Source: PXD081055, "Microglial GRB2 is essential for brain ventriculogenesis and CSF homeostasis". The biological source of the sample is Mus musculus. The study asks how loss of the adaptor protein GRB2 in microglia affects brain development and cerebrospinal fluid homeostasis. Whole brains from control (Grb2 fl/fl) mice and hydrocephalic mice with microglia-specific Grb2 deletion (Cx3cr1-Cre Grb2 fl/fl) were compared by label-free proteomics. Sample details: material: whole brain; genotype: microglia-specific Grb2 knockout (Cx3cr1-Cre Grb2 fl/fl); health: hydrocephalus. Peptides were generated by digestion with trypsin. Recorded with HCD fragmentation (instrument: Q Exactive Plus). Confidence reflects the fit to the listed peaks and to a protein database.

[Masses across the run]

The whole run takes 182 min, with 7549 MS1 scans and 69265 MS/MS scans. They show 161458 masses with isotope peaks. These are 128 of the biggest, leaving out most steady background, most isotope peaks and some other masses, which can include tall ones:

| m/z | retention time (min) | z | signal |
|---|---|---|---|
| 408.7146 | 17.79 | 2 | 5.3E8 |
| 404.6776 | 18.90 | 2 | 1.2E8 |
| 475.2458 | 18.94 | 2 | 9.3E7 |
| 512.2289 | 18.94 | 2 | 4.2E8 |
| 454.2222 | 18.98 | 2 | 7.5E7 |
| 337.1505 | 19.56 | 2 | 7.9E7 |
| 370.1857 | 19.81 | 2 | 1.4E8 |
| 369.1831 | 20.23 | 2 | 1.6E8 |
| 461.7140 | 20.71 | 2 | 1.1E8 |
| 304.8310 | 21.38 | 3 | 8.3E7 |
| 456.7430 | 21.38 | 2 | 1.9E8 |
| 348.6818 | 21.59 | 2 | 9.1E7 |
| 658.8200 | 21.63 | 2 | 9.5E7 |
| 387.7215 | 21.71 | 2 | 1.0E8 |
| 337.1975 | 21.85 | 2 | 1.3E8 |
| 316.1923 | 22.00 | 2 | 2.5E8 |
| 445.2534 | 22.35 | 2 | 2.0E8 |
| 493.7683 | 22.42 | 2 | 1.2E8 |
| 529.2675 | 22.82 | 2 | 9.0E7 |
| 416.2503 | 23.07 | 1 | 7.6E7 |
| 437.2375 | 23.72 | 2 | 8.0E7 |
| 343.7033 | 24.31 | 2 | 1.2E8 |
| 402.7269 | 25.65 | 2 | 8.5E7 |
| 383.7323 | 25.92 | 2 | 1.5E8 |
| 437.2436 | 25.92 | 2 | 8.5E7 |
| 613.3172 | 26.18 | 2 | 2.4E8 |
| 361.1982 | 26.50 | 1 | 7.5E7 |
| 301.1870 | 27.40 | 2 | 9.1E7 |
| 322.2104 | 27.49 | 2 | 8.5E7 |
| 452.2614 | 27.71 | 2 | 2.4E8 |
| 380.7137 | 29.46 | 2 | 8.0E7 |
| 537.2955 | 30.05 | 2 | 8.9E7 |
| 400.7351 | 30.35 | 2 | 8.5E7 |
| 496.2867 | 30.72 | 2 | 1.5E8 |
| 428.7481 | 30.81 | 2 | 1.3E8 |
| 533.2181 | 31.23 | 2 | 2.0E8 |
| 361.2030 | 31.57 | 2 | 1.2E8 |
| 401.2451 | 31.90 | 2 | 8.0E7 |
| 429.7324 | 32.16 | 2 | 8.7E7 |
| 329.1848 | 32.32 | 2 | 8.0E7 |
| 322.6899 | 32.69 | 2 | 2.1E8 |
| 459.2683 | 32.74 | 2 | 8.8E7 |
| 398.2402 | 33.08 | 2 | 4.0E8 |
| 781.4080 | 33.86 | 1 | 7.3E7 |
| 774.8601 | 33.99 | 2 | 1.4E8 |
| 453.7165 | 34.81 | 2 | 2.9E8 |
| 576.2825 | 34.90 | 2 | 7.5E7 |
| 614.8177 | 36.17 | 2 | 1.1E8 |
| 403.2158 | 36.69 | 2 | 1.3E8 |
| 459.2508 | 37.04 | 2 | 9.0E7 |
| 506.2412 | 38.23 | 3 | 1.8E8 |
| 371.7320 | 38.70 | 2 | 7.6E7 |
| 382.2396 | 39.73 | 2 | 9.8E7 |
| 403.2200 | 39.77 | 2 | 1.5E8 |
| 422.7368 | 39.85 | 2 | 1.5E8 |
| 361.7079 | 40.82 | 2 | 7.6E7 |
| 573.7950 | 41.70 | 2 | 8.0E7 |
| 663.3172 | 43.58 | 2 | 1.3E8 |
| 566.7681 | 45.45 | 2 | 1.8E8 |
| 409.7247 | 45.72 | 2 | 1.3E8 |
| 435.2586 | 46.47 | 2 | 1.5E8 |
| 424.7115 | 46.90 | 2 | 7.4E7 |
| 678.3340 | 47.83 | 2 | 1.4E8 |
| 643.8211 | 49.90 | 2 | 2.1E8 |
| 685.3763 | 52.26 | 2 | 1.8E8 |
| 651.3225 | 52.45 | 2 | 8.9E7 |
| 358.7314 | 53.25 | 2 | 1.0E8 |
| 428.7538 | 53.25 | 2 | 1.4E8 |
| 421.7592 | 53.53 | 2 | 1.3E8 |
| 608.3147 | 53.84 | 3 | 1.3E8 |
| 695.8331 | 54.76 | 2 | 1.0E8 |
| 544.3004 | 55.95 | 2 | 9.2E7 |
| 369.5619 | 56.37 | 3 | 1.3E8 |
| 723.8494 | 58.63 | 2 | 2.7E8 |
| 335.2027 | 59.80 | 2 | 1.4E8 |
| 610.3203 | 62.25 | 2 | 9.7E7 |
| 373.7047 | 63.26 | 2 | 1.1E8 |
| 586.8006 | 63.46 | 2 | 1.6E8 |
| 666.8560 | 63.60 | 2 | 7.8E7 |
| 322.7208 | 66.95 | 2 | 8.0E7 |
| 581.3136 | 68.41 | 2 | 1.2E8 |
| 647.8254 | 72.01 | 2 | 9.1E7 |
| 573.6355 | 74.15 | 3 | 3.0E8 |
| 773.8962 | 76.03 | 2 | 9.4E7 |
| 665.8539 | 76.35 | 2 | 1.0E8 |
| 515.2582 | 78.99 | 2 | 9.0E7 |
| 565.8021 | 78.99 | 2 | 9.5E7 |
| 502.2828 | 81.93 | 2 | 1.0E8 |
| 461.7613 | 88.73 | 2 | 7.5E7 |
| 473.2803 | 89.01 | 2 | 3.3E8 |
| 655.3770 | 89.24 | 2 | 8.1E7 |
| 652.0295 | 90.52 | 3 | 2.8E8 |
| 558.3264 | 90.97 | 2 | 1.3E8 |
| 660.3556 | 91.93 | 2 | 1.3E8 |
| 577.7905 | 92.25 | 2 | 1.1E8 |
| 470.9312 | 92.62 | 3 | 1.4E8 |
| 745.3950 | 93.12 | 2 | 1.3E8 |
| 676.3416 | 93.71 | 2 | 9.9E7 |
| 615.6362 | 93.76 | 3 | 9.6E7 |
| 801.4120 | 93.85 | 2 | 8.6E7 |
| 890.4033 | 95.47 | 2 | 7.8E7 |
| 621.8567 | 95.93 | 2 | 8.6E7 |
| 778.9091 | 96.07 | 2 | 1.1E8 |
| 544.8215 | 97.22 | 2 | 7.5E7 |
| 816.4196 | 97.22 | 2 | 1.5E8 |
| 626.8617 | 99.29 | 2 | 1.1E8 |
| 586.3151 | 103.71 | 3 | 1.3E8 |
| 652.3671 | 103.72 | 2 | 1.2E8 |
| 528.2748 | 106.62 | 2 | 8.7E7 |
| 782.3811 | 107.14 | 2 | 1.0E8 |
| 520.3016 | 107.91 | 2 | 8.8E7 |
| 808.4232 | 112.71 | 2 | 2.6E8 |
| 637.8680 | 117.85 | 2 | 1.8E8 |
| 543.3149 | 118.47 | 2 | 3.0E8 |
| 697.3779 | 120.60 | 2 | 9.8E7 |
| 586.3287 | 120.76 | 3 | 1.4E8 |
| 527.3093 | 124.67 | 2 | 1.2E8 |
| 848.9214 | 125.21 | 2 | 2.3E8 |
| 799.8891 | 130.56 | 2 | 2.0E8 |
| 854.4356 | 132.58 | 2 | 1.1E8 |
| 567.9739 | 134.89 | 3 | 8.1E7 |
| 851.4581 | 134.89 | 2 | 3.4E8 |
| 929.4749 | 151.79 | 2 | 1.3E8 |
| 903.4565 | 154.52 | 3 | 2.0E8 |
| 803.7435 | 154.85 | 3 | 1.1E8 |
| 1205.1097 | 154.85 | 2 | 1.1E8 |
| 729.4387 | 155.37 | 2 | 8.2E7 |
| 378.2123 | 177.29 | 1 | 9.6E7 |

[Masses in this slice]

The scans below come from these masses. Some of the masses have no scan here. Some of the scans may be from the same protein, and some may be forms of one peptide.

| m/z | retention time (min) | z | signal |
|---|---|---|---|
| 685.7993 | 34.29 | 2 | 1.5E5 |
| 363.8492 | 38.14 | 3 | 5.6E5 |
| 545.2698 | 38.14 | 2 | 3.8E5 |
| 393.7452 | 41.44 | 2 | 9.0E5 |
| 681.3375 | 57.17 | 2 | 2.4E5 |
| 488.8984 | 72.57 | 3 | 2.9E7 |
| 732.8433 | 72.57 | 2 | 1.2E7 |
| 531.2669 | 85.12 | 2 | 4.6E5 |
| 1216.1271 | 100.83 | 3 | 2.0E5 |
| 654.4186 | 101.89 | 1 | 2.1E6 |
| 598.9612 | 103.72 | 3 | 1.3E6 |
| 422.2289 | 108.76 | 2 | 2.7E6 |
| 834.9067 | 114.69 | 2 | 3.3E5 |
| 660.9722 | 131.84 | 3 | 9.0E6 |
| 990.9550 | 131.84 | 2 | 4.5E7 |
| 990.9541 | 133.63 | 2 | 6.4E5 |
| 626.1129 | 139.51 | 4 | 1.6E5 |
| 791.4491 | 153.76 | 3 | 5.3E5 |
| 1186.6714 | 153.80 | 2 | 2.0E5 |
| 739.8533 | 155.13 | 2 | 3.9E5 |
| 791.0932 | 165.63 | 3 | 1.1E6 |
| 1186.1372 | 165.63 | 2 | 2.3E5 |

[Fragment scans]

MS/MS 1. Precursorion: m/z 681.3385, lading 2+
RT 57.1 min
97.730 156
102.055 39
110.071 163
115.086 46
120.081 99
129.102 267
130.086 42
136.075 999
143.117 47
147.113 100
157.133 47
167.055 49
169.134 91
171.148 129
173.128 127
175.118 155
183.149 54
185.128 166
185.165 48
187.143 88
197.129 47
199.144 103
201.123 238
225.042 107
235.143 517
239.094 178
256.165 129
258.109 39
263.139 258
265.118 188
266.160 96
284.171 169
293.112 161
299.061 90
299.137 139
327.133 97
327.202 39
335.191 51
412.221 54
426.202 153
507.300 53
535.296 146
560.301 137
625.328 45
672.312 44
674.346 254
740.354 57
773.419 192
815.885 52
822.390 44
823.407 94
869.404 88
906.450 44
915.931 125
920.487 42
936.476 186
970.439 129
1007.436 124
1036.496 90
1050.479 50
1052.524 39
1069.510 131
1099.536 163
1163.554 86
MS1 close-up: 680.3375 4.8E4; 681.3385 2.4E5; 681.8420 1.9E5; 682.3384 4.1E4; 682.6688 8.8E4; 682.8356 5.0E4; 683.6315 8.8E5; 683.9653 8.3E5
Interpreted peaks:
147.11  y1 +K
335.19  y3 +TS
560.30  y6 +GPA
674.35  y7 +N
773.42  y8 +V
936.48  y9 +Y
1099.54  y10 +Y
263.14  b2 +YV
426.20  b3 +Y
129.10  y1-H2O
130.09  y1-NH3
235.14  a2
136.08  imm(Y)
Plausible peptides: {"YVYYVNGPATSK": 0.99}
From: Dihydroxyacetone phosphate acyltransferase (Gnpat, P98192)
Probably mixed in: YEVTEDVYTSR (2+, m/z 681.31): y1 175.12, b2 293.11, y5 625.33, y6 740.35, y7 869.40, y9 1069.51

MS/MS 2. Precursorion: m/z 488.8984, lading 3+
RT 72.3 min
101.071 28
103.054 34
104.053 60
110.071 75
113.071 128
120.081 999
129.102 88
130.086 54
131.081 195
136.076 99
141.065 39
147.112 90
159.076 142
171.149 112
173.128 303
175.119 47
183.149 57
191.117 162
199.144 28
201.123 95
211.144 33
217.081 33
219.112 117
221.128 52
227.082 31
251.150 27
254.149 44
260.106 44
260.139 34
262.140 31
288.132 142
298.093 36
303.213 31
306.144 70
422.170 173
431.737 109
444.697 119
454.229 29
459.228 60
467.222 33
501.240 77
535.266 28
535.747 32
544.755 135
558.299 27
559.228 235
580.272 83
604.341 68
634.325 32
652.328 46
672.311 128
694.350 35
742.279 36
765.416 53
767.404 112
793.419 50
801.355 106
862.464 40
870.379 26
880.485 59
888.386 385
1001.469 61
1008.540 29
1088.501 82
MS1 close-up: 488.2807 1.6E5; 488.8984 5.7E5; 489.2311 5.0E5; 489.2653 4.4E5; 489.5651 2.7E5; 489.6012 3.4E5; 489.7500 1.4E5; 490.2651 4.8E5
Interpreted peaks:
147.11  y1 +K
262.14  y2 +D
422.17  y3 +C[Carbamidomethyl]
559.23  y4 +H
672.31  y5 +L
801.36  y6 +E
888.39  y7 +S
444.70  y7^2+
1001.47  y8 +L
501.24  y8^2+
1088.50  y9 +S
544.76  y9^2+
580.27  y10^2+ +A
159.08  b2 +GT
306.14  b3 +F
129.10  y1-H2O
130.09  y1-NH3
870.38  y7-H2O
535.75  y9-H2O^2+
141.07  b2-H2O
288.13  b3-H2O
131.08  a2
173.13  int. SL-CO
191.12  int. FA-CO
201.12  int. SL
217.08  int. SE
219.11  int. FA
251.15  int. LH
467.22  int. SELH
110.07  imm(H)
120.08  imm(F)
Plausible peptides: {"GTFASLSELHC[Carbamidomethyl]DK": 0.99}
From: Beta-globin (Hbb-bs, A8DUK4) (or a close relative)

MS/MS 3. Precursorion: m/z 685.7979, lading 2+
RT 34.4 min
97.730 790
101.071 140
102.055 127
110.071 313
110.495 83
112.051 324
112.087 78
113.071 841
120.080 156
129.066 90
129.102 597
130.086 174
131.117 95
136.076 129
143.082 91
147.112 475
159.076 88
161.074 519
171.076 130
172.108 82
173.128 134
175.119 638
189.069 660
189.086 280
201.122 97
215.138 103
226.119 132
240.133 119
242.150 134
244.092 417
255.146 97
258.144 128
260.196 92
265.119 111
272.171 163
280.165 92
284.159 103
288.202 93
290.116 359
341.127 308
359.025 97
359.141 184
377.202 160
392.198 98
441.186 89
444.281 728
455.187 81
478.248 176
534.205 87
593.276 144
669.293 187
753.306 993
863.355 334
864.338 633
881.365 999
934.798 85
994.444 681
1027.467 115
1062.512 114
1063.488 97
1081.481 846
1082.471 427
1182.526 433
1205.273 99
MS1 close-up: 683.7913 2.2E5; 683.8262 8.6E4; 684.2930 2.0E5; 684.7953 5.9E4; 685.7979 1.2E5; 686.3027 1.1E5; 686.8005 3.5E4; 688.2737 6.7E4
Interpreted peaks:
147.11  y1 +K
377.20  y3 +TE
478.25  y4 +T
593.28  y5 +D
753.31  y6 +C[Carbamidomethyl]
881.37  y7 +Q
441.19  y7^2+
994.44  y8 +L
1081.48  y9 +S
1182.53  y10 +T
189.07  b2 +GM
290.12  b3 +T
129.10  y1-H2O
130.09  y1-NH3
258.14  y2-H2O
863.36  y7-H2O
864.34  y7-NH3
359.14  b4-H2O
161.07  a2
171.08  int. TS-H2O
173.13  int. SL-CO
189.09  int. TS
201.12  int. SL
242.15  int. LQ
101.07  imm(Q)
102.06  imm(E)
Plausible peptides: {"GMTSLQC[Carbamidomethyl]DTTEK": 0.99}
From: DCN1-like protein 4 (Dcun1d4, Q8CCA0)

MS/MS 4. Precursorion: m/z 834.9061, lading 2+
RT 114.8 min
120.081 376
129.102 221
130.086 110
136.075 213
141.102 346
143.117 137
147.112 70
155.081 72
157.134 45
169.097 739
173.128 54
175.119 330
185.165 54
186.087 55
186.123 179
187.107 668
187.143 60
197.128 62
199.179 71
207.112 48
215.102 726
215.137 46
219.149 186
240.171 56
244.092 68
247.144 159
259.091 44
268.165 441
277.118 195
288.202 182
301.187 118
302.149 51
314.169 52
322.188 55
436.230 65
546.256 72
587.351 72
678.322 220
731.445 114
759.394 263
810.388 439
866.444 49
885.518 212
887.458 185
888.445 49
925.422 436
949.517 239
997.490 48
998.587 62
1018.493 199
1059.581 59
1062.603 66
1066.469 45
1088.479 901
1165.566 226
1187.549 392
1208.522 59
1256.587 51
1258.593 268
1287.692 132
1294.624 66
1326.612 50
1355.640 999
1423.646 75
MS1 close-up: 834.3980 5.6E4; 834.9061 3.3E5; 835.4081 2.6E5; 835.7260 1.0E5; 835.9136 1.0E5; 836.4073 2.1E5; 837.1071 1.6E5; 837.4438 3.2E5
Interpreted peaks:
175.12  y1 +R
322.19  y2 +F
436.23  y3 +N
810.39  y6 +C[Carbamidomethyl]TL
925.42  y7 +D
1088.48  y8 +Y
1187.55  y9 +V
1258.59  y10 +A
1355.64  y11 +P
678.32  y11^2+
215.10  b2 +DV
314.17  b3 +V
187.11  a2
141.10  int. PA-CO
169.10  int. PA
187.14  int. TL-CO
197.13  int. VP
215.14  int. TL
268.17  int. VPA
546.26  int. PAVYD
120.08  imm(F)
136.08  imm(Y)
Plausible peptides: {"DVVPAVYDC[Carbamidomethyl]TLNFR": 0.99}
From: 1-acyl-sn-glycerol-3-phosphate acyltransferase delta (Agpat4, Q8K4X7)

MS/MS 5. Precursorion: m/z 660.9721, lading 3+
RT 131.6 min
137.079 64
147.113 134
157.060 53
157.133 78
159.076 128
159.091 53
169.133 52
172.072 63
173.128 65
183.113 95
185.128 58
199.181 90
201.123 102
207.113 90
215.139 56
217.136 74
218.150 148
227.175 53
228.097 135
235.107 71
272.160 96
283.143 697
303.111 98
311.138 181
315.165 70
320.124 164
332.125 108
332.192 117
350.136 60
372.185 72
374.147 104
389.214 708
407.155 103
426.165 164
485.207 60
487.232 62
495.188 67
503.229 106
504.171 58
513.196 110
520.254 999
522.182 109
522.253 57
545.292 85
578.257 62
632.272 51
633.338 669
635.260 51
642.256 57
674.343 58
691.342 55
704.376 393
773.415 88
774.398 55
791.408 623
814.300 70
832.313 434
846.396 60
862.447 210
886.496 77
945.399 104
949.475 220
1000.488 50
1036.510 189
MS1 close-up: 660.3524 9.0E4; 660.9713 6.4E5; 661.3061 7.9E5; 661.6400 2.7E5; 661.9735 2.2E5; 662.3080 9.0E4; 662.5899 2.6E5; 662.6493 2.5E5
Interpreted peaks:
147.11  y1 +K
218.15  y2 +A
332.19  y3 +N
389.21  y4 +G
520.25  y5 +M
633.34  y6 +I
704.38  y7 +A
791.41  y8 +S
862.45  y9 +A
949.48  y10 +S
1036.51  y11 +S
311.14  b2 +YF
426.17  b3 +D
513.20  b4 +S
832.31  b7 +FGD
945.40  b8 +L
201.12  y2-NH3
315.17  y3-NH3
372.19  y4-NH3
503.23  y5-NH3
495.19  b4-H2O
642.26  b5-H2O
814.30  b7-H2O
283.14  a2
157.13  int. AI-CO
159.08  int. SA
172.07  int. GN
185.13  int. AI
207.11  int. SF-CO
235.11  int. SF
272.16  int. SAI
303.11  int. MGN
320.12  int. FGD
332.13  int. FDS-H2O
350.14  int. FDS
374.15  int. MGNA
407.16  int. DSFG
Plausible peptides: {"YFDSFGDLSSASAIMGNAK": 0.99}
From: Beta-globin (Hbb-bs, A8DUK4)

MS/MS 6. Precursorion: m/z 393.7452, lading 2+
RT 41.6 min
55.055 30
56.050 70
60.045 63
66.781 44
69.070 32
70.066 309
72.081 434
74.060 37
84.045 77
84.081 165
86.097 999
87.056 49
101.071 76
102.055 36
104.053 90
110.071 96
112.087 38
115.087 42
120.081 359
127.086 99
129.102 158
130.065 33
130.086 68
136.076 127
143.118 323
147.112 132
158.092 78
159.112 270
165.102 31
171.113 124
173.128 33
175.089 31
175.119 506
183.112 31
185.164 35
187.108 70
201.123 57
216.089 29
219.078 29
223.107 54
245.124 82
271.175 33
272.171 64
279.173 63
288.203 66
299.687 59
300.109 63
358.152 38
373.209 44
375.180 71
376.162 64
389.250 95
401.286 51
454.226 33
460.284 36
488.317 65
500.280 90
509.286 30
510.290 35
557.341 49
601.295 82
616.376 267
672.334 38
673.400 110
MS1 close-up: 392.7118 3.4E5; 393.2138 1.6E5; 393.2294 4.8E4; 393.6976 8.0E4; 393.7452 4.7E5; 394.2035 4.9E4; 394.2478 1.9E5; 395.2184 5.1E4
Interpreted peaks:
175.12  y1 +R
288.20  y2 +L
389.25  y3 +T
488.32  y4 +V
616.38  y5 +Q
673.40  y6 +G
171.11  b2 +LG
158.09  y1-NH3
299.69  y5-H2O^2+
143.12  a2
271.18  a3
173.13  int. VT-CO
183.11  int. VT-H2O
201.12  int. VT
72.08  imm(V)
74.06  imm(T)
84.05  imm(Q-NH3)
86.10  imm(L/I)
101.07  imm(Q)
112.09  imm(R-NH3)
Plausible peptides: {"LGQVTLR": 0.95}
From: Kinesin-like protein KIF3C (Kif3c, O35066) (or a close relative)

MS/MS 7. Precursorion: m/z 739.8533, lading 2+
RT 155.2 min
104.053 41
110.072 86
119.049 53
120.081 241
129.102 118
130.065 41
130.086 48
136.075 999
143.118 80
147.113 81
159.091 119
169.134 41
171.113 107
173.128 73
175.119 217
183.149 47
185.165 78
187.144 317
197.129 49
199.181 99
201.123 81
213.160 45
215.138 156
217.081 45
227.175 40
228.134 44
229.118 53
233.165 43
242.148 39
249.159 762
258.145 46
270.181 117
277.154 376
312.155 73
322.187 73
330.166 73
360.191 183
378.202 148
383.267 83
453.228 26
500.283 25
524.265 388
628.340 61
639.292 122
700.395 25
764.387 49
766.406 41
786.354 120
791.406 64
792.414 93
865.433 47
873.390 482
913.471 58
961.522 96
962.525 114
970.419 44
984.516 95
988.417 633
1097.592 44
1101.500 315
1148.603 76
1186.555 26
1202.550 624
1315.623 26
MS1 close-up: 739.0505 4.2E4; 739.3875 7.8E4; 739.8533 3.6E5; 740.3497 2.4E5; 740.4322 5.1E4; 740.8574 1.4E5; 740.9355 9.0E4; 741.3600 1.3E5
Interpreted peaks:
175.12  y1 +R
322.19  y2 +F
453.23  y3 +M
524.27  y4 +A
639.29  y5 +D
786.35  y6 +F
873.39  y7 +S
988.42  y8 +D
1101.50  y9 +L
1202.55  y10 +T
1315.62  y11 +L
277.15  b2 +YL
378.20  b3 +T
360.19  b3-H2O
249.16  a2
187.14  int. LT-CO
197.13  int. LT-H2O
201.12  int. LD-CO
215.14  int. LT
229.12  int. LD
312.16  int. TLD-H2O
330.17  int. TLD
104.05  imm(M)
120.08  imm(F)
136.08  imm(Y)
Plausible peptides: {"YLTLDSFDAMFR": 0.99}
From: Cytoplasmic FMR1-interacting protein 1 (Cyfip1, Q7TMB8)
Probably mixed in: GLVLIAFSQYLQK (2+, m/z 740.43): y1 147.11, b2 171.11, b3 270.18, b4 383.27, y6 766.41, y7 913.47, y8 984.52, y9 1097.59

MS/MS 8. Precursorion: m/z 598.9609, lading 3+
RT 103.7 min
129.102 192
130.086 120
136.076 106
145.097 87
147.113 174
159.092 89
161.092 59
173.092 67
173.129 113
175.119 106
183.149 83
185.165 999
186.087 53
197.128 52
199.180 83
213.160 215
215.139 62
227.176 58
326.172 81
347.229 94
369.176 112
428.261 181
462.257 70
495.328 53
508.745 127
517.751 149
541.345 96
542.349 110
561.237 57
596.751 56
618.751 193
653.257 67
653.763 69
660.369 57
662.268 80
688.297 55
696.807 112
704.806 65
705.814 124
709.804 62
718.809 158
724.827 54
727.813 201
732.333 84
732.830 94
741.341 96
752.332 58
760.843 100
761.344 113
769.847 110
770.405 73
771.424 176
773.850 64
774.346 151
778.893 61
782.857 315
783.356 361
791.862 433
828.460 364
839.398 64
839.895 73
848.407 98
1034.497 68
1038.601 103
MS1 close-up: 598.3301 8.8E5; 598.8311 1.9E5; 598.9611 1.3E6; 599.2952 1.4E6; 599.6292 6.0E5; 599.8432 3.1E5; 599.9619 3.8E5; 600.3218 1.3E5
Interpreted peaks: nothing assigned
Plausible peptides: no reliable match

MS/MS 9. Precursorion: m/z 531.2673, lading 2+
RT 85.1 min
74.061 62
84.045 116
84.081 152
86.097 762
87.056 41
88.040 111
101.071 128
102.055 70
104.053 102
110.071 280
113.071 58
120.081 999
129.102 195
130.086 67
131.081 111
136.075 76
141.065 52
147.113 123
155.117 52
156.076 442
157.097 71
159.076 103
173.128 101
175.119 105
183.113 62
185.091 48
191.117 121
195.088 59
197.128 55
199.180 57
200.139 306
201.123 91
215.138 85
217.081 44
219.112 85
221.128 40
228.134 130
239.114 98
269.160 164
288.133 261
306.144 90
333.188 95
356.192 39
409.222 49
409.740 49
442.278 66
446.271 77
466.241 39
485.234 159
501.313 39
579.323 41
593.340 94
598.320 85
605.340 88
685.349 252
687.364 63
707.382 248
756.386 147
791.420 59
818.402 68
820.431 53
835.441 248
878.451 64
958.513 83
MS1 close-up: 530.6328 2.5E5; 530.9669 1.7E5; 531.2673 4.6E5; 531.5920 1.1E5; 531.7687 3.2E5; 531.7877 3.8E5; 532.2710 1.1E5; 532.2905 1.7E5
Against scan 2, the neutral mass is about 403.15 Da lighter. Recurring here: that scan's b2 and b3. Shifted by that mass: that scan's y4 to 156.08 (y1 here), y5 to 269.16 (y2 here), y7 to 485.23 (y4 here), y8 to 598.32 (y5 here), y9 to 685.35 (y6 here).
Interpreted peaks:
156.08  y1 +H
269.16  y2 +L
485.23  y4 +SE
598.32  y5 +L
685.35  y6 +S
756.39  y7 +A
159.08  b2 +GT
306.14  b3 +F
141.07  b2-H2O
288.13  b3-H2O
131.08  a2
173.13  int. SL-CO
183.11  int. SL-H2O
191.12  int. FA-CO
201.12  int. SL
217.08  int. SE
219.11  int. FA
74.06  imm(T)
84.05  imm(E-H2O)
86.10  imm(L/I)
102.06  imm(E)
110.07  imm(H)
120.08  imm(F)
Plausible peptides: {"GTFASLSELH": 0.99}
From: Beta-globin (Hbb-bs, A8DUK4) (or a close relative)

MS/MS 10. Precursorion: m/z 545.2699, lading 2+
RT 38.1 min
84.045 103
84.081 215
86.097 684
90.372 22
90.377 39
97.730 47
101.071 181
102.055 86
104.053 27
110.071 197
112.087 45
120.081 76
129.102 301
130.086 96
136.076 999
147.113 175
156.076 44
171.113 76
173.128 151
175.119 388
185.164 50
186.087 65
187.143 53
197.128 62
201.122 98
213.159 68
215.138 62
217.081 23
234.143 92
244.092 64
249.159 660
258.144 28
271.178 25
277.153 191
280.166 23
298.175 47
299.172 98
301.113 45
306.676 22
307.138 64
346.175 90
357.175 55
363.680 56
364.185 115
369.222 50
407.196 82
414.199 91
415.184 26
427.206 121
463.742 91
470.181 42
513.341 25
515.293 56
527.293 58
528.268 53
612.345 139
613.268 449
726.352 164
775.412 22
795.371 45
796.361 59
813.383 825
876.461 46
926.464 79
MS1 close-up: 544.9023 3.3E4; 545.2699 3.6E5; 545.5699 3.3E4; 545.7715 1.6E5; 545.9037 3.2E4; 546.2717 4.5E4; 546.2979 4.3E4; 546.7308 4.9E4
Interpreted peaks:
175.12  y1 +R
427.21  y3 +HD
613.27  y5 +GE
307.14  y5^2+
726.35  y6 +L
363.68  y6^2+
813.38  y7 +S
407.20  y7^2+
926.46  y8 +L
463.74  y8^2+
277.15  b2 +YL
364.19  b3 +S
795.37  y7-H2O
796.36  y7-NH3
346.18  b3-H2O
249.16  a2
171.11  int. LG
173.13  int. LS-CO
201.12  int. LS
258.14  int. SLG
84.05  imm(E-H2O)
86.10  imm(L/I)
102.06  imm(E)
110.07  imm(H)
112.09  imm(R-NH3)
136.08  imm(Y)
Plausible peptides: {"YLSLGEHDR": 0.99}
From: MAP kinase-activating death domain protein (Madd, Q80U28)

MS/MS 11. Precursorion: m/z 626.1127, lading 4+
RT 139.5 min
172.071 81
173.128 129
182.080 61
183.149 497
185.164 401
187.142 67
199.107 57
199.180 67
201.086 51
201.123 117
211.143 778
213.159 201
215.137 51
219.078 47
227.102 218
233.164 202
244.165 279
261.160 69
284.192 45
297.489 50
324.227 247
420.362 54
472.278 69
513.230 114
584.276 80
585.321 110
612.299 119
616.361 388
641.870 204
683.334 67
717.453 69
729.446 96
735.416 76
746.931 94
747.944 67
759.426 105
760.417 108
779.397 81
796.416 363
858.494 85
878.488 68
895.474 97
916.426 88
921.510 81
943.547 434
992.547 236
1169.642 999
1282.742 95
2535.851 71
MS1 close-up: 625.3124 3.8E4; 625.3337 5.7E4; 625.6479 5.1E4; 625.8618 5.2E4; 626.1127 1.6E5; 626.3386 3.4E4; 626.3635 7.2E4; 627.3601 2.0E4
Interpreted peaks:
717.45  y6
943.55  y8 +PE
472.28  y8^2+
1169.64  y10 +PE
585.32  y10^2+
1282.74  y11 +L
641.87  y11^2+
746.93  y13^2+ +PI
213.16  b2 +VI
284.19  b3 +A
796.42  b8
895.47  b9 +V
779.40  b8-NH3
185.16  a2
324.23  int. LPI
513.23  int. PTNAE
612.30  int. PTNAEV
Plausible peptides: {"VIAPTNAEVLPILPEPESLELKK at M+1": 0.90}
From: MAP kinase-activating death domain protein (Madd, Q80U28)

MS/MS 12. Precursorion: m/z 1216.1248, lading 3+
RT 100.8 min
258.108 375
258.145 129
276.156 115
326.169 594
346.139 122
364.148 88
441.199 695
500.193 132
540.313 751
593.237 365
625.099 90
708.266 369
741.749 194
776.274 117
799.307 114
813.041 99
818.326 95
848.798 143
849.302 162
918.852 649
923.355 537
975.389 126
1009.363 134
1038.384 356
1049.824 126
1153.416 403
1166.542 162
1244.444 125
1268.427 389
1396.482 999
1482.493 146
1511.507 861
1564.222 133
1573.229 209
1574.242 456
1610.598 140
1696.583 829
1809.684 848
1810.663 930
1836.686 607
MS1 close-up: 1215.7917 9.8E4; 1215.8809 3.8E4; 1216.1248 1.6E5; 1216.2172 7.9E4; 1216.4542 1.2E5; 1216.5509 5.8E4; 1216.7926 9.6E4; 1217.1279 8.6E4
Interpreted peaks:
276.16  y2 +EK
593.24  y5 +SDD
708.27  y6 +D
923.36  y8 +SQ
1038.38  y9 +D
1153.42  y10 +D
1268.43  y11 +D
1396.48  y13 +GA
1511.51  y14 +D
1610.60  y15 +V
1836.69  y17 +PE
918.85  y17^2+
975.39  y18^2+ +L
364.15  b3 +FSE
1009.36  b8
1482.49  b13
741.75  b13^2+
1696.58  b15 +VD
848.80  b15^2+
1809.68  b16 +L
258.15  y2-H2O
818.33  y7-H2O
346.14  b3-H2O
326.17  int. DLP
441.20  int. PEVD
849.30  b15^2+ isotope
Plausible peptides: {"FSEMMDHMGGDEDVDLPEVDGADDDSQDSDDEK at M+1": 0.90}
From: Prostaglandin E synthase 3 (Ptges3, Q9R0Q7)

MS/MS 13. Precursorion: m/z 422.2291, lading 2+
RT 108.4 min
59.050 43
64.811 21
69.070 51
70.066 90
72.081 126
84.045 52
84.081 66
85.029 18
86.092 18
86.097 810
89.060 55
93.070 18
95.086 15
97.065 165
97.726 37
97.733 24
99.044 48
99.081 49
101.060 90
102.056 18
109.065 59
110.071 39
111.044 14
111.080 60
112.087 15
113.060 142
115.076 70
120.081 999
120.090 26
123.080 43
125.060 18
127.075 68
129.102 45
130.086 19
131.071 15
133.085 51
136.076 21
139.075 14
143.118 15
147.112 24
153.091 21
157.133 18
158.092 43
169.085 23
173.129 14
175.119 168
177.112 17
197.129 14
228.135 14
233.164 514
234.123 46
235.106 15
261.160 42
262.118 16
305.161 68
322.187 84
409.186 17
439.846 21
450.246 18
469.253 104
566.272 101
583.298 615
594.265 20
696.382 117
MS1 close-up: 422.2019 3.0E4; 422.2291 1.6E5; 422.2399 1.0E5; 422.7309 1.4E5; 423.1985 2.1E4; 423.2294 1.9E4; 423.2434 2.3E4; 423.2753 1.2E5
Interpreted peaks:
147.11  y1 +K
696.38  y6
261.16  b2 +FL
583.30  b5 +ANH
129.10  y1-H2O
130.09  y1-NH3
566.27  b5-NH3
233.16  a2
84.08  imm(K-NH3)
86.10  imm(L/I)
110.07  imm(H)
120.08  imm(F)
Plausible peptides: {"FLANHNK": 0.80, "other": 0.20}
From: Cytoplasmic FMR1-interacting protein 1 (Cyfip1, Q7TMB8), if the peptide is right

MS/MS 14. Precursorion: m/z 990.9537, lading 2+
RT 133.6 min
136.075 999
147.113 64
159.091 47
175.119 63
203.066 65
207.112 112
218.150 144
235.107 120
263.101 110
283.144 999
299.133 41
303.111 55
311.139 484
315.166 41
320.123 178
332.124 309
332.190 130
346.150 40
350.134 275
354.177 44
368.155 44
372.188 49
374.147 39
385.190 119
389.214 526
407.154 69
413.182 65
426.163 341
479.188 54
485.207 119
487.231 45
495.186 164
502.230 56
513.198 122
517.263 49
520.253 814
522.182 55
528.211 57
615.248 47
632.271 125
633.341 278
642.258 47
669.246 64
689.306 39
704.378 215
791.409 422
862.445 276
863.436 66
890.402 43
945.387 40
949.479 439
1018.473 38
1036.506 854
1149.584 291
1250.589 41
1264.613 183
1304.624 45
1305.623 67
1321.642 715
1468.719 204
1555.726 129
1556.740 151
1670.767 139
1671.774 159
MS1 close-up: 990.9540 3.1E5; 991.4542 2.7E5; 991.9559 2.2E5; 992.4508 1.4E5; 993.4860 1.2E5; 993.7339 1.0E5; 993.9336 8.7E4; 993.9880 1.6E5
Same neutral mass as scan 5, at another charge, but 2 min later. Shared peaks include that scan's y4, y5, y6, y7, y8, y9, y10 and y11.
Interpreted peaks:
147.11  y1 +K
218.15  y2 +A
332.19  y3 +N
389.21  y4 +G
520.25  y5 +M
633.34  y6 +I
704.38  y7 +A
791.41  y8 +S
862.45  y9 +A
949.48  y10 +S
1036.51  y11 +S
1149.58  y12 +L
1264.61  y13 +D
1321.64  y14 +G
1468.72  y15 +F
1555.73  y16 +S
1670.77  y17 +D
311.14  b2 +YF
426.16  b3 +D
513.20  b4 +S
945.39  b8
315.17  y3-NH3
372.19  y4-NH3
1304.62  y14-NH3
495.19  b4-H2O
642.26  b5-H2O
283.14  a2
203.07  int. DS
207.11  int. SF-CO
235.11  int. SF
263.10  int. FD
303.11  int. MGN
320.12  int. FGD
332.12  int. FDS-H2O
350.13  int. FDS
374.15  int. MGNA
407.15  int. DSFG
136.08  imm(Y)
1305.62  y14-NH3 isotope
1556.74  y16 isotope
1671.77  y17 isotope
Plausible peptides: {"YFDSFGDLSSASAIMGNAK": 0.99}
From: Beta-globin (Hbb-bs, A8DUK4)

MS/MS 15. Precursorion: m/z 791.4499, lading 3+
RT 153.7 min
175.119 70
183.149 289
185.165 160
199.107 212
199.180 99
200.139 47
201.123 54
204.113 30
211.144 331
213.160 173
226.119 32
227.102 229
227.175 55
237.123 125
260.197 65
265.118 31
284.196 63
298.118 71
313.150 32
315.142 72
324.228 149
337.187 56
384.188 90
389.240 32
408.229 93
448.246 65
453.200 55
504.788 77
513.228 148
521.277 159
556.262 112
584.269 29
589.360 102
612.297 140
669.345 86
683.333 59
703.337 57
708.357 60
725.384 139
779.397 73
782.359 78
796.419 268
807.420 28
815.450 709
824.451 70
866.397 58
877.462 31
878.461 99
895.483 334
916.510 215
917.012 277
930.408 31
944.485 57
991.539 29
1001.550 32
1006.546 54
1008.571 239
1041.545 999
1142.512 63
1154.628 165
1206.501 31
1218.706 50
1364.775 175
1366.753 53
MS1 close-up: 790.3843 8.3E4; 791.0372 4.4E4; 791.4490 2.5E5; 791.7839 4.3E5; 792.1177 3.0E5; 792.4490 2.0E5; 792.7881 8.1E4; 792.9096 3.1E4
Interpreted peaks:
260.20  y2 +LK
389.24  y3 +E
589.36  y5 +SL
815.45  y7 +PE
408.23  y7^2+
944.49  y8 +E
1041.55  y9 +P
521.28  y9^2+
1154.63  y10 +L
1364.78  y12 +PI
213.16  b2 +VI
284.20  b3 +A
796.42  b8
895.48  b9 +V
1008.57  b10 +L
1218.71  b12 +PI
779.40  b8-NH3
878.46  b9-NH3
991.54  b10-NH3
185.17  a2
183.15  int. LP-CO
199.11  int. PT
199.18  int. IL-CO
201.12  int. SL
211.14  int. LP
227.10  int. PE
227.18  int. IL
313.15  int. PTN
324.23  int. LPI
384.19  int. APTN
453.20  int. PEPE
513.23  int. PTNAE
556.26  int. PESLE
612.30  int. PTNAEV
669.35  int. PESLEL
Plausible peptides: {"VIAPTNAEVLPILPEPESLELK": 0.95}
From: MAP kinase-activating death domain protein (Madd, Q80U28)

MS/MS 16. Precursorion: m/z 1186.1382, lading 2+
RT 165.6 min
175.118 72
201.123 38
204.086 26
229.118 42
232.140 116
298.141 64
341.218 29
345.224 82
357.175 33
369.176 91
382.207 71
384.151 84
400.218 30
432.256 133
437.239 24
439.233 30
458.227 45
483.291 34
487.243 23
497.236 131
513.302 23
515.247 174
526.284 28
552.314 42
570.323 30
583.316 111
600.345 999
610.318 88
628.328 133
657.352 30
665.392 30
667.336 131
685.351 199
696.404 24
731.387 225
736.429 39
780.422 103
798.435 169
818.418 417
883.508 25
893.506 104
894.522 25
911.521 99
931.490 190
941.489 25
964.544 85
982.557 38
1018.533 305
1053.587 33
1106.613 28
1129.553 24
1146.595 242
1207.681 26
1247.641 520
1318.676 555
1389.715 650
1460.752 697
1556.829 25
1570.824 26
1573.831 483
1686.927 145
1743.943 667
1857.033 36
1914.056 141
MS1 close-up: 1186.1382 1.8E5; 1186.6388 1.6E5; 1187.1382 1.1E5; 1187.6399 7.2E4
Interpreted peaks:
175.12  y1 +R
232.14  y2 +G
345.22  y3 +L
432.26  y4 +S
600.35  y6 +PA
731.39  y7 +M
818.42  y8 +S
1018.53  y10 +SL
1146.60  y11 +Q
1247.64  y12 +T
1318.68  y13 +A
1389.72  y14 +A
1460.75  y15 +A
1573.83  y16 +L
1686.93  y17 +L
1743.94  y18 +G
1857.03  y19 +I
1914.06  y20 +G
229.12  b2 +DL
458.23  b5 +SAA
515.25  b6 +G
628.33  b7 +I
685.35  b8 +G
798.44  b9 +L
911.52  b10 +L
982.56  b11 +A
1053.59  b12 +A
583.32  y6-NH3
298.14  b3-H2O
369.18  b4-H2O
497.24  b6-H2O
610.32  b7-H2O
667.34  b8-H2O
780.42  b9-H2O
893.51  b10-H2O
964.54  b11-H2O
1106.61  b13-H2O
201.12  a2
657.35  a8
341.22  int. GIGL
Plausible peptides: {"DLSAAGIGLLAAATQSLSMPASLGR": 0.99}
From: Matrin-3 (Matr3, Q8K310)

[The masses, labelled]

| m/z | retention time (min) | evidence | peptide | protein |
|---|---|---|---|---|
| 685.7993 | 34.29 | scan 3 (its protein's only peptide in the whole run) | GMTSLQC[Carbamidomethyl]DTTEK | Dcun1d4 (rests on one peptide) |
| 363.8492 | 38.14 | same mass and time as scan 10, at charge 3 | YLSLGEHDR | Madd |
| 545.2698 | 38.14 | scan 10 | YLSLGEHDR | Madd |
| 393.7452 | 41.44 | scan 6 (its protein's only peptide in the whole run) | LGQVTLR | Kif3c (or a close relative) (rests on one peptide) |
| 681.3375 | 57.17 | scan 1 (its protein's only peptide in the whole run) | YVYYVNGPATSK | Gnpat (rests on one peptide) |
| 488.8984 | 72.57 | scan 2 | GTFASLSELHC[Carbamidomethyl]DK | Hbb-bs (or a close relative) |
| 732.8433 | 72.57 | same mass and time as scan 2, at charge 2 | GTFASLSELHC[Carbamidomethyl]DK | Hbb-bs (or a close relative) |
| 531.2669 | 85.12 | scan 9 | GTFASLSELH | Hbb-bs (or a close relative) |
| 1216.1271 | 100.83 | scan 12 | FSEMMDHMGGDEDVDLPEVDGADDDSQDSDDEK at M+1 | Ptges3 |
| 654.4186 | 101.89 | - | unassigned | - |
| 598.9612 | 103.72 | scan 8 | unassigned | - |
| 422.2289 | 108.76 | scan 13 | FLANHNK (uncertain) | Cyfip1, if the peptide is right |
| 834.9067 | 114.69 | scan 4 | DVVPAVYDC[Carbamidomethyl]TLNFR | Agpat4 |
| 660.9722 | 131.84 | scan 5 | YFDSFGDLSSASAIMGNAK | Hbb-bs |
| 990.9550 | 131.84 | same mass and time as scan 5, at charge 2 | YFDSFGDLSSASAIMGNAK | Hbb-bs |
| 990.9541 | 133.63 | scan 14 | YFDSFGDLSSASAIMGNAK | Hbb-bs |
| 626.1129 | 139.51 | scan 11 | VIAPTNAEVLPILPEPESLELKK at M+1 | Madd |
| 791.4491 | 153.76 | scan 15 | VIAPTNAEVLPILPEPESLELK | Madd |
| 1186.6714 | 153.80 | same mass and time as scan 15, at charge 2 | VIAPTNAEVLPILPEPESLELK | Madd |
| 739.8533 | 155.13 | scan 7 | YLTLDSFDAMFR | Cyfip1 |
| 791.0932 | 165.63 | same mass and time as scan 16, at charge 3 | DLSAAGIGLLAAATQSLSMPASLGR | Matr3 |
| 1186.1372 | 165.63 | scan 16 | DLSAAGIGLLAAATQSLSMPASLGR | Matr3 |

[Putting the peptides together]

- Scans 2, 5, 9 and 14: 3 peptides of Beta-globin (Hbb-bs, A8DUK4). These scans cover residues 42-60 and 84-96 of its 147 residues. 2 of the peptides could also come from a close relative.
- Scans 10, 11 and 15: 3 peptides of MAP kinase-activating death domain protein (Madd, Q80U28). These scans cover residues 403-425 and 1348-1356 of its 1577 residues.